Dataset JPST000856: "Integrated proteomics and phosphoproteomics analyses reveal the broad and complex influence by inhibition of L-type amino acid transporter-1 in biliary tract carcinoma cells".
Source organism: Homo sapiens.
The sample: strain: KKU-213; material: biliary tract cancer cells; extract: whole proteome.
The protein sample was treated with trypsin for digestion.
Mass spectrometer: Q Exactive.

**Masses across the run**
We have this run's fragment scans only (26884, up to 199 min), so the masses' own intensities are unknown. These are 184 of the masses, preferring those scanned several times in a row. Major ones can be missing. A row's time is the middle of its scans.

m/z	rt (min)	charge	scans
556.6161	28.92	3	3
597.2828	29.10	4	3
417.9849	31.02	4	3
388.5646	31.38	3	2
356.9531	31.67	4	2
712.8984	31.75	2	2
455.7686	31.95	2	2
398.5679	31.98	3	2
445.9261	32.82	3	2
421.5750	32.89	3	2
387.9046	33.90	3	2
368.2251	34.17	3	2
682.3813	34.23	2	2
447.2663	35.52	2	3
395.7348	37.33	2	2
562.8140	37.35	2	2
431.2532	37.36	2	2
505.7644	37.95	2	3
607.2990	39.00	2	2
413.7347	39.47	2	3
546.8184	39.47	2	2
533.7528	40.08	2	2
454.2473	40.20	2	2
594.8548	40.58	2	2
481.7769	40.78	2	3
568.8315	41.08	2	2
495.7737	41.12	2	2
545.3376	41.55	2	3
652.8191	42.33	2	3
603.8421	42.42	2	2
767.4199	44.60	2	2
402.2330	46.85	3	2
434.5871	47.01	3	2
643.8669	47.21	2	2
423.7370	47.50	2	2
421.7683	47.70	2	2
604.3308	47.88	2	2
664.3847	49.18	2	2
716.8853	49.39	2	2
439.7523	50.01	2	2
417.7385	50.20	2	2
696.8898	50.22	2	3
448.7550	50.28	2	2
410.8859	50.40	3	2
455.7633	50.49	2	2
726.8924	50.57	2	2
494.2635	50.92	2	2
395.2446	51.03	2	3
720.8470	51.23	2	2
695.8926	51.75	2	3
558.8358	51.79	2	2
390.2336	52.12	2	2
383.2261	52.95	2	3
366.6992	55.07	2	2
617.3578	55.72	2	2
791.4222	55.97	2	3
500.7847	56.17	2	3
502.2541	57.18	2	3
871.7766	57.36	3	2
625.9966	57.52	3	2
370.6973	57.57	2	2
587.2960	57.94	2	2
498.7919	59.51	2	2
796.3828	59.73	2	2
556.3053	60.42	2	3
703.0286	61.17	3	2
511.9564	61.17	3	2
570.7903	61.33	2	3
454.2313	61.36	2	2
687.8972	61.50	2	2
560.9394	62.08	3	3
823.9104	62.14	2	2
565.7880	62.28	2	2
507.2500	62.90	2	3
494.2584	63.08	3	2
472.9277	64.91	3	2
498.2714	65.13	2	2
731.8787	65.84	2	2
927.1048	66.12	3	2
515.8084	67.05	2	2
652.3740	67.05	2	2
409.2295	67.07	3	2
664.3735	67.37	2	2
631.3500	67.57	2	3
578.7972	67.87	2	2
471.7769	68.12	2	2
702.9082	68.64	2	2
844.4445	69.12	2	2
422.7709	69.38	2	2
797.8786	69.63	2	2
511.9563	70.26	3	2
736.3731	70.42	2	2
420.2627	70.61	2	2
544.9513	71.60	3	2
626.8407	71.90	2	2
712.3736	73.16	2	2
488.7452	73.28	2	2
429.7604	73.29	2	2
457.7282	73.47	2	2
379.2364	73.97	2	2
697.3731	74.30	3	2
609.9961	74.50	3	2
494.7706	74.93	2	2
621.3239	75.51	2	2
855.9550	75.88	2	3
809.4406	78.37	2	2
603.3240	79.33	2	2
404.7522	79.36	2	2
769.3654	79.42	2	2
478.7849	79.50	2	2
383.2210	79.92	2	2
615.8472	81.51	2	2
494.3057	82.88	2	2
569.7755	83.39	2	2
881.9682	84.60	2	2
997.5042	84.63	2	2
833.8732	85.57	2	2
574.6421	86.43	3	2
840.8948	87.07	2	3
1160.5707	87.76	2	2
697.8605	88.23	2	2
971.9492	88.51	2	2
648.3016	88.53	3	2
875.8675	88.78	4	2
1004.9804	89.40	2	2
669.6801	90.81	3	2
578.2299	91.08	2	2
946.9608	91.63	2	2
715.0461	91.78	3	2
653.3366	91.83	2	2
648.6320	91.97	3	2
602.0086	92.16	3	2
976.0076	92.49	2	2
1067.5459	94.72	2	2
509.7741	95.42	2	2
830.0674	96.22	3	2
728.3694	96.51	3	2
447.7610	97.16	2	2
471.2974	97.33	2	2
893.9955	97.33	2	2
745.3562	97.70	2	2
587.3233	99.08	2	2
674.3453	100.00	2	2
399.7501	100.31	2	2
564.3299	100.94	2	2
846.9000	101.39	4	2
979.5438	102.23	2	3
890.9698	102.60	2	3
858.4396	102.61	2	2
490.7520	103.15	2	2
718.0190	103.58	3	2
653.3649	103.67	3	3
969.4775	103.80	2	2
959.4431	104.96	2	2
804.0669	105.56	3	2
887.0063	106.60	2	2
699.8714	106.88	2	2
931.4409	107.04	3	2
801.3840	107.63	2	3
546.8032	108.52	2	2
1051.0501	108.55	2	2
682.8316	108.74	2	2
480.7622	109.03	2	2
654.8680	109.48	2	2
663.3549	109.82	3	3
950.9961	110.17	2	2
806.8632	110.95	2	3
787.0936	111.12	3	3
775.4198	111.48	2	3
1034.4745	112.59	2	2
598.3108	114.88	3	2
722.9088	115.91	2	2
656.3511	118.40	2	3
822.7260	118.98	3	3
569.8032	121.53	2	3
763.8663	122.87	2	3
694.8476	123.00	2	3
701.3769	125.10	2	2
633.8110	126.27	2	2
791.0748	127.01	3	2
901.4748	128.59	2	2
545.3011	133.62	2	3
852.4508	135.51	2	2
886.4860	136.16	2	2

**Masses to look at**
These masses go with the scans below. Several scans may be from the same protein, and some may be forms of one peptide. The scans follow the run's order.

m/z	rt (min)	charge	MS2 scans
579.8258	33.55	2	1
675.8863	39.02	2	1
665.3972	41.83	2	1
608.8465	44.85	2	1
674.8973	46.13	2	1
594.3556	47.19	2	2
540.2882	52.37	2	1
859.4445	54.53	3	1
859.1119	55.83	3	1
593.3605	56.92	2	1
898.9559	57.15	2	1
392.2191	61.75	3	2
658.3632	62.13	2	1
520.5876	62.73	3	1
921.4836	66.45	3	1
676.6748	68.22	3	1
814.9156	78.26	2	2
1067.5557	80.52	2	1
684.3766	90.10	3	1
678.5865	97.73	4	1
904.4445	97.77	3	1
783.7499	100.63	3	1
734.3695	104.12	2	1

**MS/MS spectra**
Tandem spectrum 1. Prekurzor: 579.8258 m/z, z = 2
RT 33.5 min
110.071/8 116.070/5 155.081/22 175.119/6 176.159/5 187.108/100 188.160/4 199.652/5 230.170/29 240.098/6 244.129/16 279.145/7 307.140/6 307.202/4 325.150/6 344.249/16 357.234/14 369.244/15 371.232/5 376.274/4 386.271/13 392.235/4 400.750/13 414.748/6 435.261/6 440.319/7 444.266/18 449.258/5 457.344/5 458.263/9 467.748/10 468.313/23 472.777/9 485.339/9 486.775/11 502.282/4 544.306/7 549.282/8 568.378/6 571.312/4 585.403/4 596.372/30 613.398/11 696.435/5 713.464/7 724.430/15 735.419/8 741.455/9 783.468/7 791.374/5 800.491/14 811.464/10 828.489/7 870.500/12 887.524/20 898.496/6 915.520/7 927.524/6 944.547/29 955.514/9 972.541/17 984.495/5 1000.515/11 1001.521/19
Likeliest peptide: [TMT6plex]-RVQQSSGPA
Confidence: secure
Interpreted peaks:
GP internal	155.081
y2	187.108
intact tag	230.170
y3	244.129
b4++	371.232
b1	386.271
b5++	414.748
b6-H2O++	449.258
a2	457.344
b6++	458.263
b2-NH3	468.313
b2	485.339
b7++	486.775
precursor-NH3++	571.312
a3	585.403
b3-NH3	596.372
b3	613.398
a4	713.464
b4-NH3	724.430
b4	741.455
a5	800.491
b5-NH3	811.464
b5	828.489
a6	887.524
b6-NH3	898.496
b6	915.520
a7	944.547
b7-NH3	955.514
b7	972.541

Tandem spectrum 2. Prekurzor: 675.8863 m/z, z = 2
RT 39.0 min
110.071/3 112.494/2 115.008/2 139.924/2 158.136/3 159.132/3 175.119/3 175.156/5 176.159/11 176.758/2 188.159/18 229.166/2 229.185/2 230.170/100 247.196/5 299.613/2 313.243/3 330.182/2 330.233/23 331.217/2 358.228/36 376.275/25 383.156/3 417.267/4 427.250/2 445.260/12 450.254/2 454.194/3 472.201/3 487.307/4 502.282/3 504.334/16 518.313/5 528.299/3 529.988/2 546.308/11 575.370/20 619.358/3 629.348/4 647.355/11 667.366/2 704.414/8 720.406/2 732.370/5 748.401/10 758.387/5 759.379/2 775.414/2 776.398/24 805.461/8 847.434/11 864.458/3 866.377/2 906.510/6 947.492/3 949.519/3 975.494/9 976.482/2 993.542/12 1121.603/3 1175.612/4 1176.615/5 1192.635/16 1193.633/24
Likeliest peptide: [TMT6plex]-QSTTEAQK[TMT6plex]
Confidence: secure
Interpreted peaks:
intact tag	230.170
a1	330.233
b1	358.228
y1	376.275
a2	417.267
b2-H2O	427.250
b2	445.260
y2-NH3	487.307
y2	504.334
a3	518.313
b3-H2O	528.299
b3	546.308
y3	575.370
a4	619.358
b4-H2O	629.348
b4	647.355
precursor-NH3++	667.366
y4	704.414
a5	748.401
b5-H2O	758.387
b5-NH3	759.379
b5	776.398
y5	805.461
b6	847.434
y6	906.510
b7	975.494
y7	993.542

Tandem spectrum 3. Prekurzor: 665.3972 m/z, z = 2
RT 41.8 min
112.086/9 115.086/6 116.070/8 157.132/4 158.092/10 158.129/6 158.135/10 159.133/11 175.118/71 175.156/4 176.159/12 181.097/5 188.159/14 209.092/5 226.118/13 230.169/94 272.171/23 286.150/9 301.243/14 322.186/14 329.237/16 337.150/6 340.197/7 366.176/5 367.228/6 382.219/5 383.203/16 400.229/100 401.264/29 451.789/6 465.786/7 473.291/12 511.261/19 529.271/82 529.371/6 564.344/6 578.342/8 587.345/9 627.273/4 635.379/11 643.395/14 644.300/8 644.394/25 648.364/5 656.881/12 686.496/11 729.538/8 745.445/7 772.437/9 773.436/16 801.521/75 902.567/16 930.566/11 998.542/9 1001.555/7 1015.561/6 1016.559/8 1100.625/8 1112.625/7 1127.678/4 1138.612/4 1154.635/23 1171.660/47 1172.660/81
Likeliest peptide: [TMT6plex]-VK[TMT6plex]DEPQR
Confidence: secure
Interpreted peaks:
Imm-R-NH3	112.086
y1-NH3	158.092
y1	175.118
PQ internal	226.118
intact tag	230.169
y2-NH3	286.150
a1	301.243
b1	329.237
y3-H2O	382.219
y3-NH3	383.203
y3	400.229
b4++	465.786
K[TMT6plex]D internal	473.291
y4-H2O	511.261
y4	529.271
b6++	578.342
y5-NH3	627.273
y5	644.300
precursor-NH3++	656.881
b2	686.496
b3	801.521
a4	902.567
b4	930.566
y6	1001.555

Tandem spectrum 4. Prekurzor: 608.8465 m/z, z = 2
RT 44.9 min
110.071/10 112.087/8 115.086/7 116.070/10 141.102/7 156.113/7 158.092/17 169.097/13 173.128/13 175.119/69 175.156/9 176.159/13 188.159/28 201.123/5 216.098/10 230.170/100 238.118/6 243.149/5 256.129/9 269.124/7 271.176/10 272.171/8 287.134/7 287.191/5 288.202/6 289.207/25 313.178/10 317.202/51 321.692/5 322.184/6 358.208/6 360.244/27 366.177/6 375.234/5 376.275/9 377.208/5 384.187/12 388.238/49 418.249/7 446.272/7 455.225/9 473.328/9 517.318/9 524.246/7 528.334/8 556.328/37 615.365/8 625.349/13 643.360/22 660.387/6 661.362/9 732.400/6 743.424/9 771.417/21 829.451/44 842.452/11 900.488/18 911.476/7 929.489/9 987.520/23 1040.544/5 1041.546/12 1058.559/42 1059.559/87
Likeliest peptide: [TMT6plex]-SAPASQASLR
Confidence: secure
Interpreted peaks:
Imm-R-NH3	112.087
AP-CO internal	141.102
y1-NH3	158.092
AP internal	169.097
SL-CO internal	173.128
y1	175.119
SL internal	201.123
SQ internal	216.098
intact tag	230.170
PAS-H2O internal	238.118
PAS internal	256.129
ASQ-H2O internal	269.124
y2-NH3	271.176
ASQ internal	287.134
y2	288.202
a1	289.207
b1	317.202
y3-NH3	358.208
a2	360.244
y3	375.234
PASQ internal	384.187
b2	388.238
y4	446.272
PASQA internal	455.225
a4	528.334
b4	556.328
a5	615.365
b5-H2O	625.349
b5	643.360
y6	661.362
y7	732.400
a6	743.424
b6	771.417
y8	829.451
b7	842.452
y9	900.488
b8-H2O	911.476
b8	929.489

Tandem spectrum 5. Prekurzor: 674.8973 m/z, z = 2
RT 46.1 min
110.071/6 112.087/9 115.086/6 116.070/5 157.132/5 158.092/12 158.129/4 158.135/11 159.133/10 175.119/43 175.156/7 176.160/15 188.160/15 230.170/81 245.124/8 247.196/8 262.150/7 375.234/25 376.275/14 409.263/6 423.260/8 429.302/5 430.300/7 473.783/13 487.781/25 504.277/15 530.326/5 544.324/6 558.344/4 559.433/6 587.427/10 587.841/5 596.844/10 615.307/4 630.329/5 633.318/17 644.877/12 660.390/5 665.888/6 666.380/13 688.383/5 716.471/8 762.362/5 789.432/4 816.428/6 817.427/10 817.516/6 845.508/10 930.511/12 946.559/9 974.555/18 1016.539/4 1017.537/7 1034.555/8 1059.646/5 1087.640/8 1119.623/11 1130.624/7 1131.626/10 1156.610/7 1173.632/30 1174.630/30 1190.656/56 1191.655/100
Likeliest peptide: [TMT6plex]-K[TMT6plex]EEELSR
Confidence: secure
Interpreted peaks:
Imm-R-NH3	112.087
y1-NH3	158.092
y1	175.119
intact tag	230.170
y2-NH3	245.124
y2	262.150
y3	375.234
b4++	487.781
y4	504.277
b5++	544.324
a1	559.433
b1	587.427
b6++	587.841
y5-H2O	615.307
y5	633.318
precursor-H2O++	665.888
precursor-NH3++	666.380
b2	716.471
y6	762.362
a3	817.516
b3	845.508
a4	946.559
b4	974.555
a5	1059.646
b5	1087.640

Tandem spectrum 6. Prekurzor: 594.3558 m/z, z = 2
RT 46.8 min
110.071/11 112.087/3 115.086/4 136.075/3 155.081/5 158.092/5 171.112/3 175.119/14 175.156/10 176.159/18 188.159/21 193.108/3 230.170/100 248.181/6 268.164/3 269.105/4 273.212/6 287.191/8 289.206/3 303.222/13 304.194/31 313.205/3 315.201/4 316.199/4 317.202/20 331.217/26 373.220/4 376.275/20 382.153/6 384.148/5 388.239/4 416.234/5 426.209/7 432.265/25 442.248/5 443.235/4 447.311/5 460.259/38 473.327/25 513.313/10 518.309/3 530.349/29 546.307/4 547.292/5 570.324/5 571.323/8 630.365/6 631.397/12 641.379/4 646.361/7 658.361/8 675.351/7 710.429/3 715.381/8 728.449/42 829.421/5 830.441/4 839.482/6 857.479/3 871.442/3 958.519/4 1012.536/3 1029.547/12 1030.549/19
Likeliest peptide: [TMT6plex]-TEPTGPK[TMT6plex]
Confidence: secure
Interpreted peaks:
intact tag	230.170
a1	303.222
y4++	316.199
b1	331.217
y1	376.275
a2	432.265
b2-H2O	442.248
b2	460.259
y2	473.327
y3	530.349
a4	630.365
y4	631.397
b4	658.361
b5	715.381
y5	728.449
y6-H2O	839.482

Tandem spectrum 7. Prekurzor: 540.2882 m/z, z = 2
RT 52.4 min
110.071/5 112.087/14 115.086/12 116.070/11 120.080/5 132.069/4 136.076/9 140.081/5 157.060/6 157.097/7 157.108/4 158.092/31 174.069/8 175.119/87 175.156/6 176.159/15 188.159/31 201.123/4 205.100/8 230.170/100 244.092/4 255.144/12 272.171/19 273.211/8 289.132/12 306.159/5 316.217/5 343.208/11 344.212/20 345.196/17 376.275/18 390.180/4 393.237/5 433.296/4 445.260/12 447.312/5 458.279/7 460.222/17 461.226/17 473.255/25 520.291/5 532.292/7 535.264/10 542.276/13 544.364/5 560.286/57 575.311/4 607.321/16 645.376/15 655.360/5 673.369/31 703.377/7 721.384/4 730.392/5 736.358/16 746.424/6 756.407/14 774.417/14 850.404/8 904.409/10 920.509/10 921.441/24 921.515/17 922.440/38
Likeliest peptide: [TMT6plex]-NESLTMR
Confidence: secure
Interpreted peaks:
Imm-R-NH3	112.087
y1-H2O	157.108
y1-NH3	158.092
y1	175.119
SL internal	201.123
intact tag	230.170
y2-NH3	289.132
y2	306.159
a1	316.217
b1	344.212
y3-NH3	390.180
a2	445.260
b2	473.255
y4	520.291
a3	532.292
b3-H2O	542.276
b3	560.286
y5	607.321
a4	645.376
b4-H2O	655.360
b4	673.369
y6	736.358
a5	746.424
b5-H2O	756.407
b5	774.417

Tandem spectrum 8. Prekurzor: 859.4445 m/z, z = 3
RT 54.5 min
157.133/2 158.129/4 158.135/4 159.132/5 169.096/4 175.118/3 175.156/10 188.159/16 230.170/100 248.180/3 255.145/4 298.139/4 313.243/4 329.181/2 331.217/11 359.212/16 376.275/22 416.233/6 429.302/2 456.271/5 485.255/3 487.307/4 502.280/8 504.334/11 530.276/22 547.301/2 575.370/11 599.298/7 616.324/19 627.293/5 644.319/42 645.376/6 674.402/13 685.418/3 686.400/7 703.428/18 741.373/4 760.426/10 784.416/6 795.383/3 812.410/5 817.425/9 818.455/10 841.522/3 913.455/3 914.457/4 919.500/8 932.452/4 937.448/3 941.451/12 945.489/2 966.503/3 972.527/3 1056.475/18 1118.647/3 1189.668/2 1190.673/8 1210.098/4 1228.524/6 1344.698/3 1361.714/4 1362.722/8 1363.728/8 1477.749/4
Likeliest peptide: [TMT6plex]-EGNNPAEN[Deamidated]GDAK[TMT6plex]TDQAQK[TMT6plex] as its M+1 isotope
Confidence: probable
Interpreted peaks:
PA internal	169.096
intact tag	230.170
PAE internal	298.139
a1	331.217
b1	359.212
y1	376.275
b2	416.233
AK[TMT6plex] internal	429.302
y2-NH3	487.307
a3	502.280
y2	504.334
b3	530.276
y3	575.370
a4	616.324
b4-NH3	627.293
b4	644.319
DAK[TMT6plex]T internal	645.376
y8++	674.402
y4-H2O	685.418
y4-NH3	686.400
y4	703.428
b5	741.373
y10++	760.426
a6	784.416
b6-NH3	795.383
b6	812.410
y5	818.455
a7	913.455
a7 isotope	914.457
y6	919.500
b7	941.451
y14++	966.503
b8	1056.475
b10	1228.524

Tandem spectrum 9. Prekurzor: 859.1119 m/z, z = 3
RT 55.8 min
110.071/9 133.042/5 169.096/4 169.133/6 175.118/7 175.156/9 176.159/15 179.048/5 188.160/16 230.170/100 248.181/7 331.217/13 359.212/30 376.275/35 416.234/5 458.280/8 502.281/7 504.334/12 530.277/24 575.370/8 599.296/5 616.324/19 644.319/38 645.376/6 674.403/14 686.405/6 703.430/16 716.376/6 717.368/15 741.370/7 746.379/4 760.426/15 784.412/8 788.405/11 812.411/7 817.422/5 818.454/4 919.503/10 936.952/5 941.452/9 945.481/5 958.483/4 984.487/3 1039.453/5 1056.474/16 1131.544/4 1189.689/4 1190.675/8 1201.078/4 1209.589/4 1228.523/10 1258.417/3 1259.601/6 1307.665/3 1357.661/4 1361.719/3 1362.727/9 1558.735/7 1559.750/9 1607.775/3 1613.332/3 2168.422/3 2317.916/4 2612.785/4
Likeliest peptide: [TMT6plex]-EGNNPAEN[Deamidated]GDAK[TMT6plex]TDQAQK[TMT6plex]
Confidence: secure
Interpreted peaks:
PA internal	169.096
intact tag	230.170
a1	331.217
b1	359.212
y1	376.275
b2	416.234
a3	502.281
y2	504.334
b3	530.277
y3	575.370
a4	616.324
b4	644.319
DAK[TMT6plex]T internal	645.376
y8++	674.403
y4-NH3	686.405
y4	703.430
b5	741.370
y10++	760.426
a6	784.412
b6	812.411
y5	818.454
y6	919.503
b14++	936.952
b7	941.452
b8-NH3	1039.453
b8	1056.474
b10	1228.523

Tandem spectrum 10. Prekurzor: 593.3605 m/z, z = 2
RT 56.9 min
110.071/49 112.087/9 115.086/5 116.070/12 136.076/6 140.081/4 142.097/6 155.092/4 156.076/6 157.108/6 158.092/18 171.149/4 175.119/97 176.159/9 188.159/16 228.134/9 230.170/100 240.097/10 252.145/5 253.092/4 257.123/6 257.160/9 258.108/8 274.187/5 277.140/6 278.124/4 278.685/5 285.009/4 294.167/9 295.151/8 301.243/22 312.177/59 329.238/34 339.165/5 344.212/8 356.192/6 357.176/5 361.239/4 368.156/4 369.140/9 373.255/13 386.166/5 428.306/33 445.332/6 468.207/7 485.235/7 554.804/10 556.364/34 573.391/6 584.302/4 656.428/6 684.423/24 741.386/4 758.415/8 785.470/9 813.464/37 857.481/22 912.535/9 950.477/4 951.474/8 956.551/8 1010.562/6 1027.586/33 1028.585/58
Likeliest peptide: [TMT6plex]-VVQQEVVR
Confidence: secure
Interpreted peaks:
Imm-R-NH3	112.087
y1-H2O	157.108
y1-NH3	158.092
y1	175.119
intact tag	230.170
y2-NH3	257.160
y2	274.187
a1	301.243
b1	329.238
QEV-H2O internal	339.165
VQQ internal	356.192
QEV internal	357.176
QQE-H2O internal	368.156
y3	373.255
QQE internal	386.166
b2	428.306
VQQE internal	485.235
b3	556.364
a4	656.428
b4	684.423
y6-NH3	741.386
y6	758.415
a5	785.470
b5	813.464
y7	857.481
b6	912.535

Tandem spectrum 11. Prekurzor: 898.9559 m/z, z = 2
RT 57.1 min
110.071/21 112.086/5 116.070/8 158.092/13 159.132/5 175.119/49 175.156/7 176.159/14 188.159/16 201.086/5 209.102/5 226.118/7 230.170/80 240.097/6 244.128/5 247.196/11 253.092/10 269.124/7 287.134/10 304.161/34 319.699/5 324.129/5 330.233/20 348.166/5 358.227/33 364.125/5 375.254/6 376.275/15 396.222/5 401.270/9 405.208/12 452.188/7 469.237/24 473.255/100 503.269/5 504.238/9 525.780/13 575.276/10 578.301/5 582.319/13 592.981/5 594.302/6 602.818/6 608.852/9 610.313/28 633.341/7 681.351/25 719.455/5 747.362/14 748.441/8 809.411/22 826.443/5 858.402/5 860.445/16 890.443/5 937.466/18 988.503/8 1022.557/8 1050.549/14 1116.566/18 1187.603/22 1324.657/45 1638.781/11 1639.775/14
Likeliest peptide: [TMT6plex]-QDHAQQLATAAEER
Confidence: secure
Interpreted peaks:
Imm-H	110.071
Imm-R-NH3	112.086
y1-NH3	158.092
y1	175.119
AE internal	201.086
HA internal	209.102
ATA-H2O internal	226.118
intact tag	230.170
ATA internal	244.128
DH internal	253.092
y2-NH3	287.134
y2	304.161
DHA internal	324.129
a1	330.233
b1	358.227
DHAQ internal	452.188
b2	473.255
y4	504.238
b7++	525.780
y5	575.276
a3	582.319
y11++	594.302
b9-H2O++	602.818
b3	610.313
b4	681.351
y7	747.362
b5	809.411
y8	860.445
precursor-NH3++	890.443
b6	937.466
y9	988.503
a7	1022.557
b7	1050.549
y10	1116.566
y11	1187.603
y12	1324.657

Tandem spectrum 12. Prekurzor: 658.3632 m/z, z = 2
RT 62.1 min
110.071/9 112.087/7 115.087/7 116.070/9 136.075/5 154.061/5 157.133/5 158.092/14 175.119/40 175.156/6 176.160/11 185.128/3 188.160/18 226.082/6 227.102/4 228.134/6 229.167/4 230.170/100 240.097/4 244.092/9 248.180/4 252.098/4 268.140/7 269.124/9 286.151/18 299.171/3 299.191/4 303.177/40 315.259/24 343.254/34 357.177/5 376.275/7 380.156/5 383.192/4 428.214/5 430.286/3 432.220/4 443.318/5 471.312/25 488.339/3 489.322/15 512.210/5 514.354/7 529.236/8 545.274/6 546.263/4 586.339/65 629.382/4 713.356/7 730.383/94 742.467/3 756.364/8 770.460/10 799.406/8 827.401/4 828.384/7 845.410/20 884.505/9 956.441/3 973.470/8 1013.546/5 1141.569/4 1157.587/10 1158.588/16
Likeliest peptide: [TMT6plex]-LQN[Deamidated]ALNEQR
Confidence: secure
Interpreted peaks:
Imm-R-NH3	112.087
AL-CO internal	157.133
y1-NH3	158.092
y1	175.119
AL internal	185.128
LN internal	228.134
intact tag	230.170
QN[Deamidated] internal	244.092
y2-NH3	286.151
ALN internal	299.171
y2	303.177
a1	315.259
b1	343.254
LNE internal	357.177
QN[Deamidated]AL internal	428.214
y3	432.220
a2	443.318
b2	471.312
y4-NH3	529.236
y4	546.263
b3	586.339
y6-NH3	713.356
y6	730.383
a5	742.467
b5	770.460
y7-H2O	827.401
y7-NH3	828.384
y7	845.410
b6	884.505
y8-NH3	956.441
y8	973.470
b7	1013.546

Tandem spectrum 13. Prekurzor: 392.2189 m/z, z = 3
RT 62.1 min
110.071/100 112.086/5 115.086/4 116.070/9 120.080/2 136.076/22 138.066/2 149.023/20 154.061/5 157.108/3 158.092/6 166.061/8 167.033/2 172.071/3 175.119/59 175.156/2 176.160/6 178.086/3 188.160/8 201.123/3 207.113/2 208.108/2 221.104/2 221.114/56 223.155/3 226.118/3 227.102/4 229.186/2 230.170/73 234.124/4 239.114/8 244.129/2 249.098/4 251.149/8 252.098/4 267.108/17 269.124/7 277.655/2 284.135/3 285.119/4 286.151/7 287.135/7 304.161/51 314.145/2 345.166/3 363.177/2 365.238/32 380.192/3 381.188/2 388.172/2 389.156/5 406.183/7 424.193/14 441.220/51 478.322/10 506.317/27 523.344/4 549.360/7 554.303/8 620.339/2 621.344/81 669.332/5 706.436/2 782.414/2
Likeliest peptide: [TMT6plex]-YLDIHER
Confidence: secure
Interpreted peaks:
Imm-H	110.071
Imm-R-NH3	112.086
Imm-Y	136.076
y1-H2O	157.108
y1-NH3	158.092
y1	175.119
y3++	221.114
IH-CO internal	223.155
intact tag	230.170
HE-CO internal	239.114
HE-H2O internal	249.098
IH internal	251.149
HE internal	267.108
y4++	277.655
y2-H2O	286.151
y2-NH3	287.135
y2	304.161
a1	365.238
IHE internal	380.192
y3-NH3	424.193
y3	441.220
a2	478.322
b2	506.317
y4	554.303
b3	621.344
y5	669.332
y6	782.414

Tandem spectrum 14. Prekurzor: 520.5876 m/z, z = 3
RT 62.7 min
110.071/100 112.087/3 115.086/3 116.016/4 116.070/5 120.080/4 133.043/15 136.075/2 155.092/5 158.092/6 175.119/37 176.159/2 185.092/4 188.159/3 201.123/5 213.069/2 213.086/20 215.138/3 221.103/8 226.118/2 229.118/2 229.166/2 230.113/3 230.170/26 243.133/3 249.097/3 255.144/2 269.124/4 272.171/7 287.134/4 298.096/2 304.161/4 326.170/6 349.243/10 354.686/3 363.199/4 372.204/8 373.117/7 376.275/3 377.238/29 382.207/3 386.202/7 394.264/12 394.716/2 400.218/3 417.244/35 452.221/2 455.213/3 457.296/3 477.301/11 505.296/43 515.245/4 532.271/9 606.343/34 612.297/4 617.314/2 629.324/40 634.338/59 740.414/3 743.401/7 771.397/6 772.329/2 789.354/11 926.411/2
Likeliest peptide: [TMT6plex]-FQEHC[Carbamidomethyl]PDLER
Confidence: secure
Interpreted peaks:
Imm-H	110.071
Imm-R-NH3	112.087
Imm-F	120.080
Imm-C(cam)	133.043
y1-NH3	158.092
y1	175.119
PD-CO internal	185.092
DL-CO internal	201.123
PD internal	213.086
LE-CO internal	215.138
DL internal	229.118
intact tag	230.170
LE internal	243.133
y2-NH3	287.134
HC[Carbamidomethyl] internal	298.096
y2	304.161
PDL internal	326.170
a1	349.243
C[Carbamidomethyl]PD internal	373.117
b1	377.238
b4++	386.202
y3-NH3	400.218
y3	417.244
PDLE internal	455.213
a2	477.301
b2	505.296
y4-NH3	515.245
y4	532.271
a3	606.343
y5-NH3	612.297
b3-NH3	617.314
y5	629.324
b3	634.338
a4	743.401
b4	771.397
y6-NH3	772.329
y6	789.354
y7	926.411

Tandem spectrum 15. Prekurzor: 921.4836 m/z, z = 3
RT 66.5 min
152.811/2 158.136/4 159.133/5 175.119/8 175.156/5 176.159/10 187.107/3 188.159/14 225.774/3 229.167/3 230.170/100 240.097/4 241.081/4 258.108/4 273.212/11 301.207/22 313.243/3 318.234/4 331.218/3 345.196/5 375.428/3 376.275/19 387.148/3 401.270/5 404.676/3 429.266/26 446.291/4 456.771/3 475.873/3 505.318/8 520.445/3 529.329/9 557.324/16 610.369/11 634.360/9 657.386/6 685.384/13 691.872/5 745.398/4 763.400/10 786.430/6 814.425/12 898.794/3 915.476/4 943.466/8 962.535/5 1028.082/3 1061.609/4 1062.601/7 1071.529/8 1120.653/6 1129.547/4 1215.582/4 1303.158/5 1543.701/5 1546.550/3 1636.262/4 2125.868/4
Likeliest peptide: [TMT6plex]-AQQQEEQGSVNDVK[TMT6plex]EEEK[TMT6plex]
Confidence: secure
Interpreted peaks:
SV internal	187.107
intact tag	230.170
QE-H2O internal	240.097
QE internal	258.108
a1	273.212
b1	301.207
y1	376.275
QEE internal	387.148
a2	401.270
b2	429.266
y2	505.318
a3	529.329
b3	557.324
y6++	610.369
y3	634.360
a4	657.386
b4	685.384
y4-H2O	745.398
y4	763.400
a5	786.430
b5	814.425
precursor-H2O+++	915.476
b6	943.466
b7	1071.529
y5	1120.653
b9	1215.582
b12	1543.701

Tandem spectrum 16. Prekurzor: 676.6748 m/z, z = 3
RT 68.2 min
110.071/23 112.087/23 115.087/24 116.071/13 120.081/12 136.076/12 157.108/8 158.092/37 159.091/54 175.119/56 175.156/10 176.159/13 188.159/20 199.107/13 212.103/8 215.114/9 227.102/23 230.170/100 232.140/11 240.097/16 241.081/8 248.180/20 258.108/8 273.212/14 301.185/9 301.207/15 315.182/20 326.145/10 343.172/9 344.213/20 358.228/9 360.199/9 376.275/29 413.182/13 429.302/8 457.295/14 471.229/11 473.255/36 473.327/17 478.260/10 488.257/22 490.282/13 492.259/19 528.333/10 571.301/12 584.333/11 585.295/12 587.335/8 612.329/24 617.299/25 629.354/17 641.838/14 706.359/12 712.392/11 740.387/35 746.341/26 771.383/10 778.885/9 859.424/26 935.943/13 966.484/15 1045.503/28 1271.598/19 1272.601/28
Likeliest peptide: [TMT6plex]-AGDRQPEWLEEQQGR
Confidence: secure
Interpreted peaks:
Imm-R-NH3	112.087
y1-H2O	157.108
y1-NH3	158.092
Imm-W	159.091
y1	175.119
PE-CO internal	199.107
y2-NH3	215.114
PE internal	227.102
intact tag	230.170
y2	232.140
EQ-H2O internal	240.097
EQ internal	258.108
a1	273.212
b1	301.207
b4++	315.182
y3-NH3	343.172
b2	358.228
y3	360.199
PEW internal	413.182
y4-NH3	471.229
b3	473.255
y4	488.257
b7++	492.259
b8++	585.295
b4-NH3	612.329
y5	617.299
b4	629.354
b9++	641.838
b10++	706.359
b5-NH3	740.387
y6	746.341
y7	859.424
b7-NH3	966.484
y8	1045.503
y10	1271.598
y10 isotope	1272.601

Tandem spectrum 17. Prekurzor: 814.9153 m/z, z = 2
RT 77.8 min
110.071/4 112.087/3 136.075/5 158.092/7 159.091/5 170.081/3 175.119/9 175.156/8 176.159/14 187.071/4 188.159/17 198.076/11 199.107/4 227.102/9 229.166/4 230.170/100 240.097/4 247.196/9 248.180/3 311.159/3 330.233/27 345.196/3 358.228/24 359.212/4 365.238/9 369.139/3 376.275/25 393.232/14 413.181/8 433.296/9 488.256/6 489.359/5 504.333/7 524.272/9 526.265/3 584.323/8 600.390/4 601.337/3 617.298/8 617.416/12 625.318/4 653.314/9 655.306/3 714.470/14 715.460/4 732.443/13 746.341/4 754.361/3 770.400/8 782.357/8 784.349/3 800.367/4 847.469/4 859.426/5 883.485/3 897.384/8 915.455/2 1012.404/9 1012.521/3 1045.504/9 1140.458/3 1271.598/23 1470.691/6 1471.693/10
Relative to scan 16, this peptide measures about 399.19 Da lighter. Recurring here: that scan's y1, y4, y5, y6, y7, y8 and y10.
Likeliest peptide: [TMT6plex]-QPEWLEEQQGR
Confidence: secure
Interpreted peaks:
Imm-R-NH3	112.087
y1-NH3	158.092
Imm-W	159.091
y1	175.119
intact tag	230.170
a1	330.233
b1	358.228
PEW internal	413.181
y4	488.256
PEWL internal	526.265
b3	584.323
y5	617.298
PEWLE internal	655.306
y6	746.341
b4	770.400
PEWLEE internal	784.349
y7	859.426
b5	883.485
b6	1012.521
y8	1045.504
y10	1271.598

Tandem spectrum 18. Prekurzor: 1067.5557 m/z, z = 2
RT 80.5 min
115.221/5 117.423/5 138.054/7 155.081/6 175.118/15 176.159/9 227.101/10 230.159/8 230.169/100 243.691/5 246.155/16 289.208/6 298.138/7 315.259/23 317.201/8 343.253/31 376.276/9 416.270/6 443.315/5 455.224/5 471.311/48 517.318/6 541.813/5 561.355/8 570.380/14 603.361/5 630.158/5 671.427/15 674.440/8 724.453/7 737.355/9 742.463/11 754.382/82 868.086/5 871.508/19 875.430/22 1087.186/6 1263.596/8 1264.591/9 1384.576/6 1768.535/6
Likeliest peptide: [TMT6plex]-IQVTAEPEAPDGPAGPEAR
Confidence: secure
Interpreted peaks:
GP internal	155.081
y1	175.118
EP internal	227.101
intact tag	230.169
y2	246.155
AEP internal	298.138
a1	315.259
b1	343.253
a2	443.315
y4-NH3	455.224
b2	471.311
b3	570.380
b4	671.427
b5-H2O	724.453
y8-NH3	737.355
b5	742.463
y8	754.382
b6	871.508
y13	1263.596
y13 isotope	1264.591

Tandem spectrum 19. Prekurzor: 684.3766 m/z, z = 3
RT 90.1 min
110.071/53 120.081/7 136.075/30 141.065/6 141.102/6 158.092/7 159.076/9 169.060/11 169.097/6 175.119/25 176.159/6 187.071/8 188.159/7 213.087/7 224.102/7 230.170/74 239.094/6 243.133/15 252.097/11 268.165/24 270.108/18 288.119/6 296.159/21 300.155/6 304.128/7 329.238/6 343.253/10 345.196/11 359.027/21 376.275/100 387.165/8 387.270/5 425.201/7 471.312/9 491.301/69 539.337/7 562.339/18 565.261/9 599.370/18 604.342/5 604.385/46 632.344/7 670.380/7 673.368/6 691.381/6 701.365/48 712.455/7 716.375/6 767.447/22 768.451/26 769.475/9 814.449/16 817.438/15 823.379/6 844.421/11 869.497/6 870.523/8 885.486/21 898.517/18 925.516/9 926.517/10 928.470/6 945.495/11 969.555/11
Likeliest peptide: [TMT6plex]-LQQLGEAHQAETEVLR
Confidence: secure
Interpreted peaks:
Imm-H	110.071
y1-NH3	158.092
y1	175.119
intact tag	230.170
b1	343.253
y3	387.270
b2	471.312
b3	599.370
b4	712.455
b5	769.475
y7	817.438
a6	870.523
b6	898.517
y8-NH3	928.470
y8	945.495
b7	969.555

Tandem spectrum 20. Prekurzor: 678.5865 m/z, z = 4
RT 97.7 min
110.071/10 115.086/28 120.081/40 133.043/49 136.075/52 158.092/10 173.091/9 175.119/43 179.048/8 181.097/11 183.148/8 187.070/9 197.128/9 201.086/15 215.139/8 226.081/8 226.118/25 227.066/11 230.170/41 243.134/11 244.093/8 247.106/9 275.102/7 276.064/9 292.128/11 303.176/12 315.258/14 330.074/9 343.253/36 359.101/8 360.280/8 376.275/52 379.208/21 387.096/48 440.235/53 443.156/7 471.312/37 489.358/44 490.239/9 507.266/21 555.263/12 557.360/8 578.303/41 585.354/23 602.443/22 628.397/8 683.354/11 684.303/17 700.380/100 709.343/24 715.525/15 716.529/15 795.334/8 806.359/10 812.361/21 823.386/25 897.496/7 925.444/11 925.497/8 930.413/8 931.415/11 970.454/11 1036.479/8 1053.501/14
Likeliest peptide: [TMT6plex]-LQNDPQLEAEYQQLQEDHQR
Confidence: secure
Interpreted peaks:
Imm-H	110.071
Imm-Y	136.075
y1-NH3	158.092
EA-CO internal	173.091
y1	175.119
EA internal	201.086
LE-CO internal	215.139
PQ internal	226.118
intact tag	230.170
LE internal	243.134
YQ internal	292.128
y2	303.176
a1	315.258
b1	343.253
y3	440.235
b2	471.312
y4	555.263
a3	557.360
b3	585.354
b4-NH3	683.354
y5	684.303
b4	700.380
y6-NH3	795.334
y6	812.361
a6	897.496
y7	925.444
b6	925.497
y8-NH3	1036.479
y8	1053.501

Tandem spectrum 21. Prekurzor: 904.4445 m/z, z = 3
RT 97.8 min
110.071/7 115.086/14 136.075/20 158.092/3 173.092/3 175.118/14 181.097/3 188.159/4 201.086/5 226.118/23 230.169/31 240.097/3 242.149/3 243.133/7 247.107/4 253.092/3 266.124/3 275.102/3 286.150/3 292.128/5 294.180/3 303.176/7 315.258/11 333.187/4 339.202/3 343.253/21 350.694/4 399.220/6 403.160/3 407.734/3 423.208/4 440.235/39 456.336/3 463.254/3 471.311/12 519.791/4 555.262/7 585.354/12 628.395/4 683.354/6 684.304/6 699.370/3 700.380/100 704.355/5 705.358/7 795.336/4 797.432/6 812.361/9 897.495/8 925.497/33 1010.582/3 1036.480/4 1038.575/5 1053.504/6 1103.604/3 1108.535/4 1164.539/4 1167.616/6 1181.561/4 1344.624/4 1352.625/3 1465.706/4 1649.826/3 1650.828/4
Same neutral mass as scan 20, in a different charge state and at about the same time. Recurring here: that scan's b6, y1, y2, y3, y4, y5, y6 and y8.
Likeliest peptide: [TMT6plex]-LQNDPQLEAEYQQLQEDHQR
Confidence: secure
Interpreted peaks:
Imm-H	110.071
Imm-Y	136.075
y1-NH3	158.092
EA-CO internal	173.092
y1	175.118
EA internal	201.086
PQ internal	226.118
intact tag	230.169
QL internal	242.149
LE internal	243.133
DH internal	253.092
HQ internal	266.124
y2-NH3	286.150
YQ internal	292.128
y2	303.176
a1	315.258
PQL internal	339.202
b1	343.253
y3-NH3	423.208
y3	440.235
b2	471.311
y4	555.262
b3	585.354
b4-NH3	683.354
y5	684.304
b4	700.380
y6-NH3	795.336
b5	797.432
y6	812.361
a6	897.495
b6	925.497
a7	1010.582
y8-NH3	1036.480
b7	1038.575
y8	1053.504
y9-NH3	1164.539
b8	1167.616
y9	1181.561
y10	1344.624

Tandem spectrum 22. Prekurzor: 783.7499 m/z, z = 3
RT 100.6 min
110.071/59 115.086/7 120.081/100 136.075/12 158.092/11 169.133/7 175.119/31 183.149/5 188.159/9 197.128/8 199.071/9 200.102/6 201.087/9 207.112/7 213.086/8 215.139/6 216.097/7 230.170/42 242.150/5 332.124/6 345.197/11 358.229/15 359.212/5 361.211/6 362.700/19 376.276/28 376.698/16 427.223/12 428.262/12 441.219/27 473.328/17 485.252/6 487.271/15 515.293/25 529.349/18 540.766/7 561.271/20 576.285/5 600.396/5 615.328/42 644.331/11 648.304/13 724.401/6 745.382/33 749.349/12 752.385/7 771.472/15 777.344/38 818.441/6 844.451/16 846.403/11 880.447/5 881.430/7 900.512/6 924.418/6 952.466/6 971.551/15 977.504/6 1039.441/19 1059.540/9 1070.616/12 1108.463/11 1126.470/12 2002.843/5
Likeliest peptide: [TMT6plex]-QEQHEAQAQVAELELQLR
Confidence: secure
Interpreted peaks:
Imm-H	110.071
y1-NH3	158.092
y1	175.119
intact tag	230.170
b1	358.229
b4++	376.698
b5++	441.219
b2	487.271
y4	529.349
b7++	540.766
b8++	576.285
b3	615.328
b4	752.385
y6	771.472
b5	881.430
y7	900.512
b6	952.466
y8	971.551
y9	1070.616

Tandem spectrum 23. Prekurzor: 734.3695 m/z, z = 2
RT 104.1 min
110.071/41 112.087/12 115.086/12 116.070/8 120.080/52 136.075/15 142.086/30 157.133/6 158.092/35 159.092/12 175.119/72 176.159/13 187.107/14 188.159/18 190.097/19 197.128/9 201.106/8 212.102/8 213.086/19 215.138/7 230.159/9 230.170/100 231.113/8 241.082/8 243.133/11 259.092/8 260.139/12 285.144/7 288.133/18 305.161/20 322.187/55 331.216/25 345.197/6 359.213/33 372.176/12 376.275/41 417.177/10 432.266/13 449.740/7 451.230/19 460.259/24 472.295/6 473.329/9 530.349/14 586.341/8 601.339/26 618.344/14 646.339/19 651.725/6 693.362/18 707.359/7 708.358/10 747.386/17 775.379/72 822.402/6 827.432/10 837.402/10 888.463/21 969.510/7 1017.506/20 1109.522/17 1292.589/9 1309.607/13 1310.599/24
Likeliest peptide: [TMT6plex]-ETWELEEFR
Confidence: secure
Interpreted peaks:
Imm-R-NH3	112.087
Imm-F	120.080
y1-NH3	158.092
Imm-W	159.092
y1	175.119
EL-CO internal	215.138
intact tag	230.170
EE-H2O internal	241.082
EL internal	243.133
EE internal	259.092
TW-CO internal	260.139
TW internal	288.133
y2-NH3	305.161
y2	322.187
a1	331.216
b1	359.213
ELE internal	372.176
TWE internal	417.177
a2	432.266
y3	451.230
b2	460.259
a3	618.344
b3	646.339
a4	747.386
b4	775.379
y6	822.402
b5	888.463
b6	1017.506
y8	1109.522

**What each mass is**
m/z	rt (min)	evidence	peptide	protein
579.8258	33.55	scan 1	[TMT6plex]-RVQQSSGPA	TIMM10
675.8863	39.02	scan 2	[TMT6plex]-QSTTEAQK[TMT6plex]	NUMA1
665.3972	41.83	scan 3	[TMT6plex]-VK[TMT6plex]DEPQR	HMGN2 (or a close relative)
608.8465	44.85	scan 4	[TMT6plex]-SAPASQASLR	NUMA1
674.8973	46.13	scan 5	[TMT6plex]-K[TMT6plex]EEELSR	PPL (or a close relative)
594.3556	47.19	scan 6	[TMT6plex]-TEPTGPK[TMT6plex]	NUMA1
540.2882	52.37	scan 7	[TMT6plex]-NESLTMR	NUMA1
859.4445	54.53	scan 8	[TMT6plex]-EGNNPAEN[Deamidated]GDAK[TMT6plex]TDQAQK[TMT6plex] as its M+1 isotope	HMGN2
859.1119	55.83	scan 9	[TMT6plex]-EGNNPAEN[Deamidated]GDAK[TMT6plex]TDQAQK[TMT6plex]	HMGN2
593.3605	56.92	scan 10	[TMT6plex]-VVQQEVVR	PPL
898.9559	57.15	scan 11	[TMT6plex]-QDHAQQLATAAEER	NUMA1
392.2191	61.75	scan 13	[TMT6plex]-YLDIHER	TIMM10
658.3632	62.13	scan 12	[TMT6plex]-LQN[Deamidated]ALNEQR	NUMA1
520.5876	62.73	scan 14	[TMT6plex]-FQEHC[Carbamidomethyl]PDLER	PPL
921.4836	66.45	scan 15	[TMT6plex]-AQQQEEQGSVNDVK[TMT6plex]EEEK[TMT6plex]	LAS1L
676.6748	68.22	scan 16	[TMT6plex]-AGDRQPEWLEEQQGR	NUMA1
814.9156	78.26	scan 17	[TMT6plex]-QPEWLEEQQGR	NUMA1
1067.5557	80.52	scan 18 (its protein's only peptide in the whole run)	[TMT6plex]-IQVTAEPEAPDGPAGPEAR	SOWAHC (rests on one peptide)
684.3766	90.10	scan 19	[TMT6plex]-LQQLGEAHQAETEVLR	NUMA1
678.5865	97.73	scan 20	[TMT6plex]-LQNDPQLEAEYQQLQEDHQR	PPL
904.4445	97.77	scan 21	[TMT6plex]-LQNDPQLEAEYQQLQEDHQR	PPL
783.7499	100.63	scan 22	[TMT6plex]-QEQHEAQAQVAELELQLR	NUMA1
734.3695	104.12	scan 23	[TMT6plex]-ETWELEEFR	LAS1L

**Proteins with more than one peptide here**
- Scans 1 and 13: 2 peptides of Mitochondrial import inner membrane translocase subunit Tim10 (TIMM10, P62072). These scans cover residues 58-64 and 82-90 of its 90 residues.
- Scans 2, 4, 6, 7, 11, 12, 16, 17, 19 and 22: 10 peptides of Nuclear mitotic apparatus protein 1 (NUMA1, Q14980). These scans cover residues 285-291, 579-592, 664-681, 771-786, 944-958, 1034-1042, 1115-1121, 1840-1849 and 2025-2032 of its 2115 residues.
- Scans 3, 8 and 9: 2 peptides of Non-histone chromosomal protein HMG-17 (HMGN2, P05204). These scans cover residues 17-23 and 65-82 of its 90 residues. 1 of the peptides could also come from a close relative.
- Scans 5, 10, 14, 20 and 21: 4 peptides of Periplakin (PPL, O60437). These scans cover residues 690-699, 1060-1079, 1339-1345 and 1350-1357 of its 1756 residues. 1 of the peptides could also come from a close relative.
- Scans 15 and 23: 2 peptides of Ribosomal biogenesis protein LAS1L (LAS1L, Q9Y4W2). These scans cover residues 195-203 and 552-569 of its 734 residues.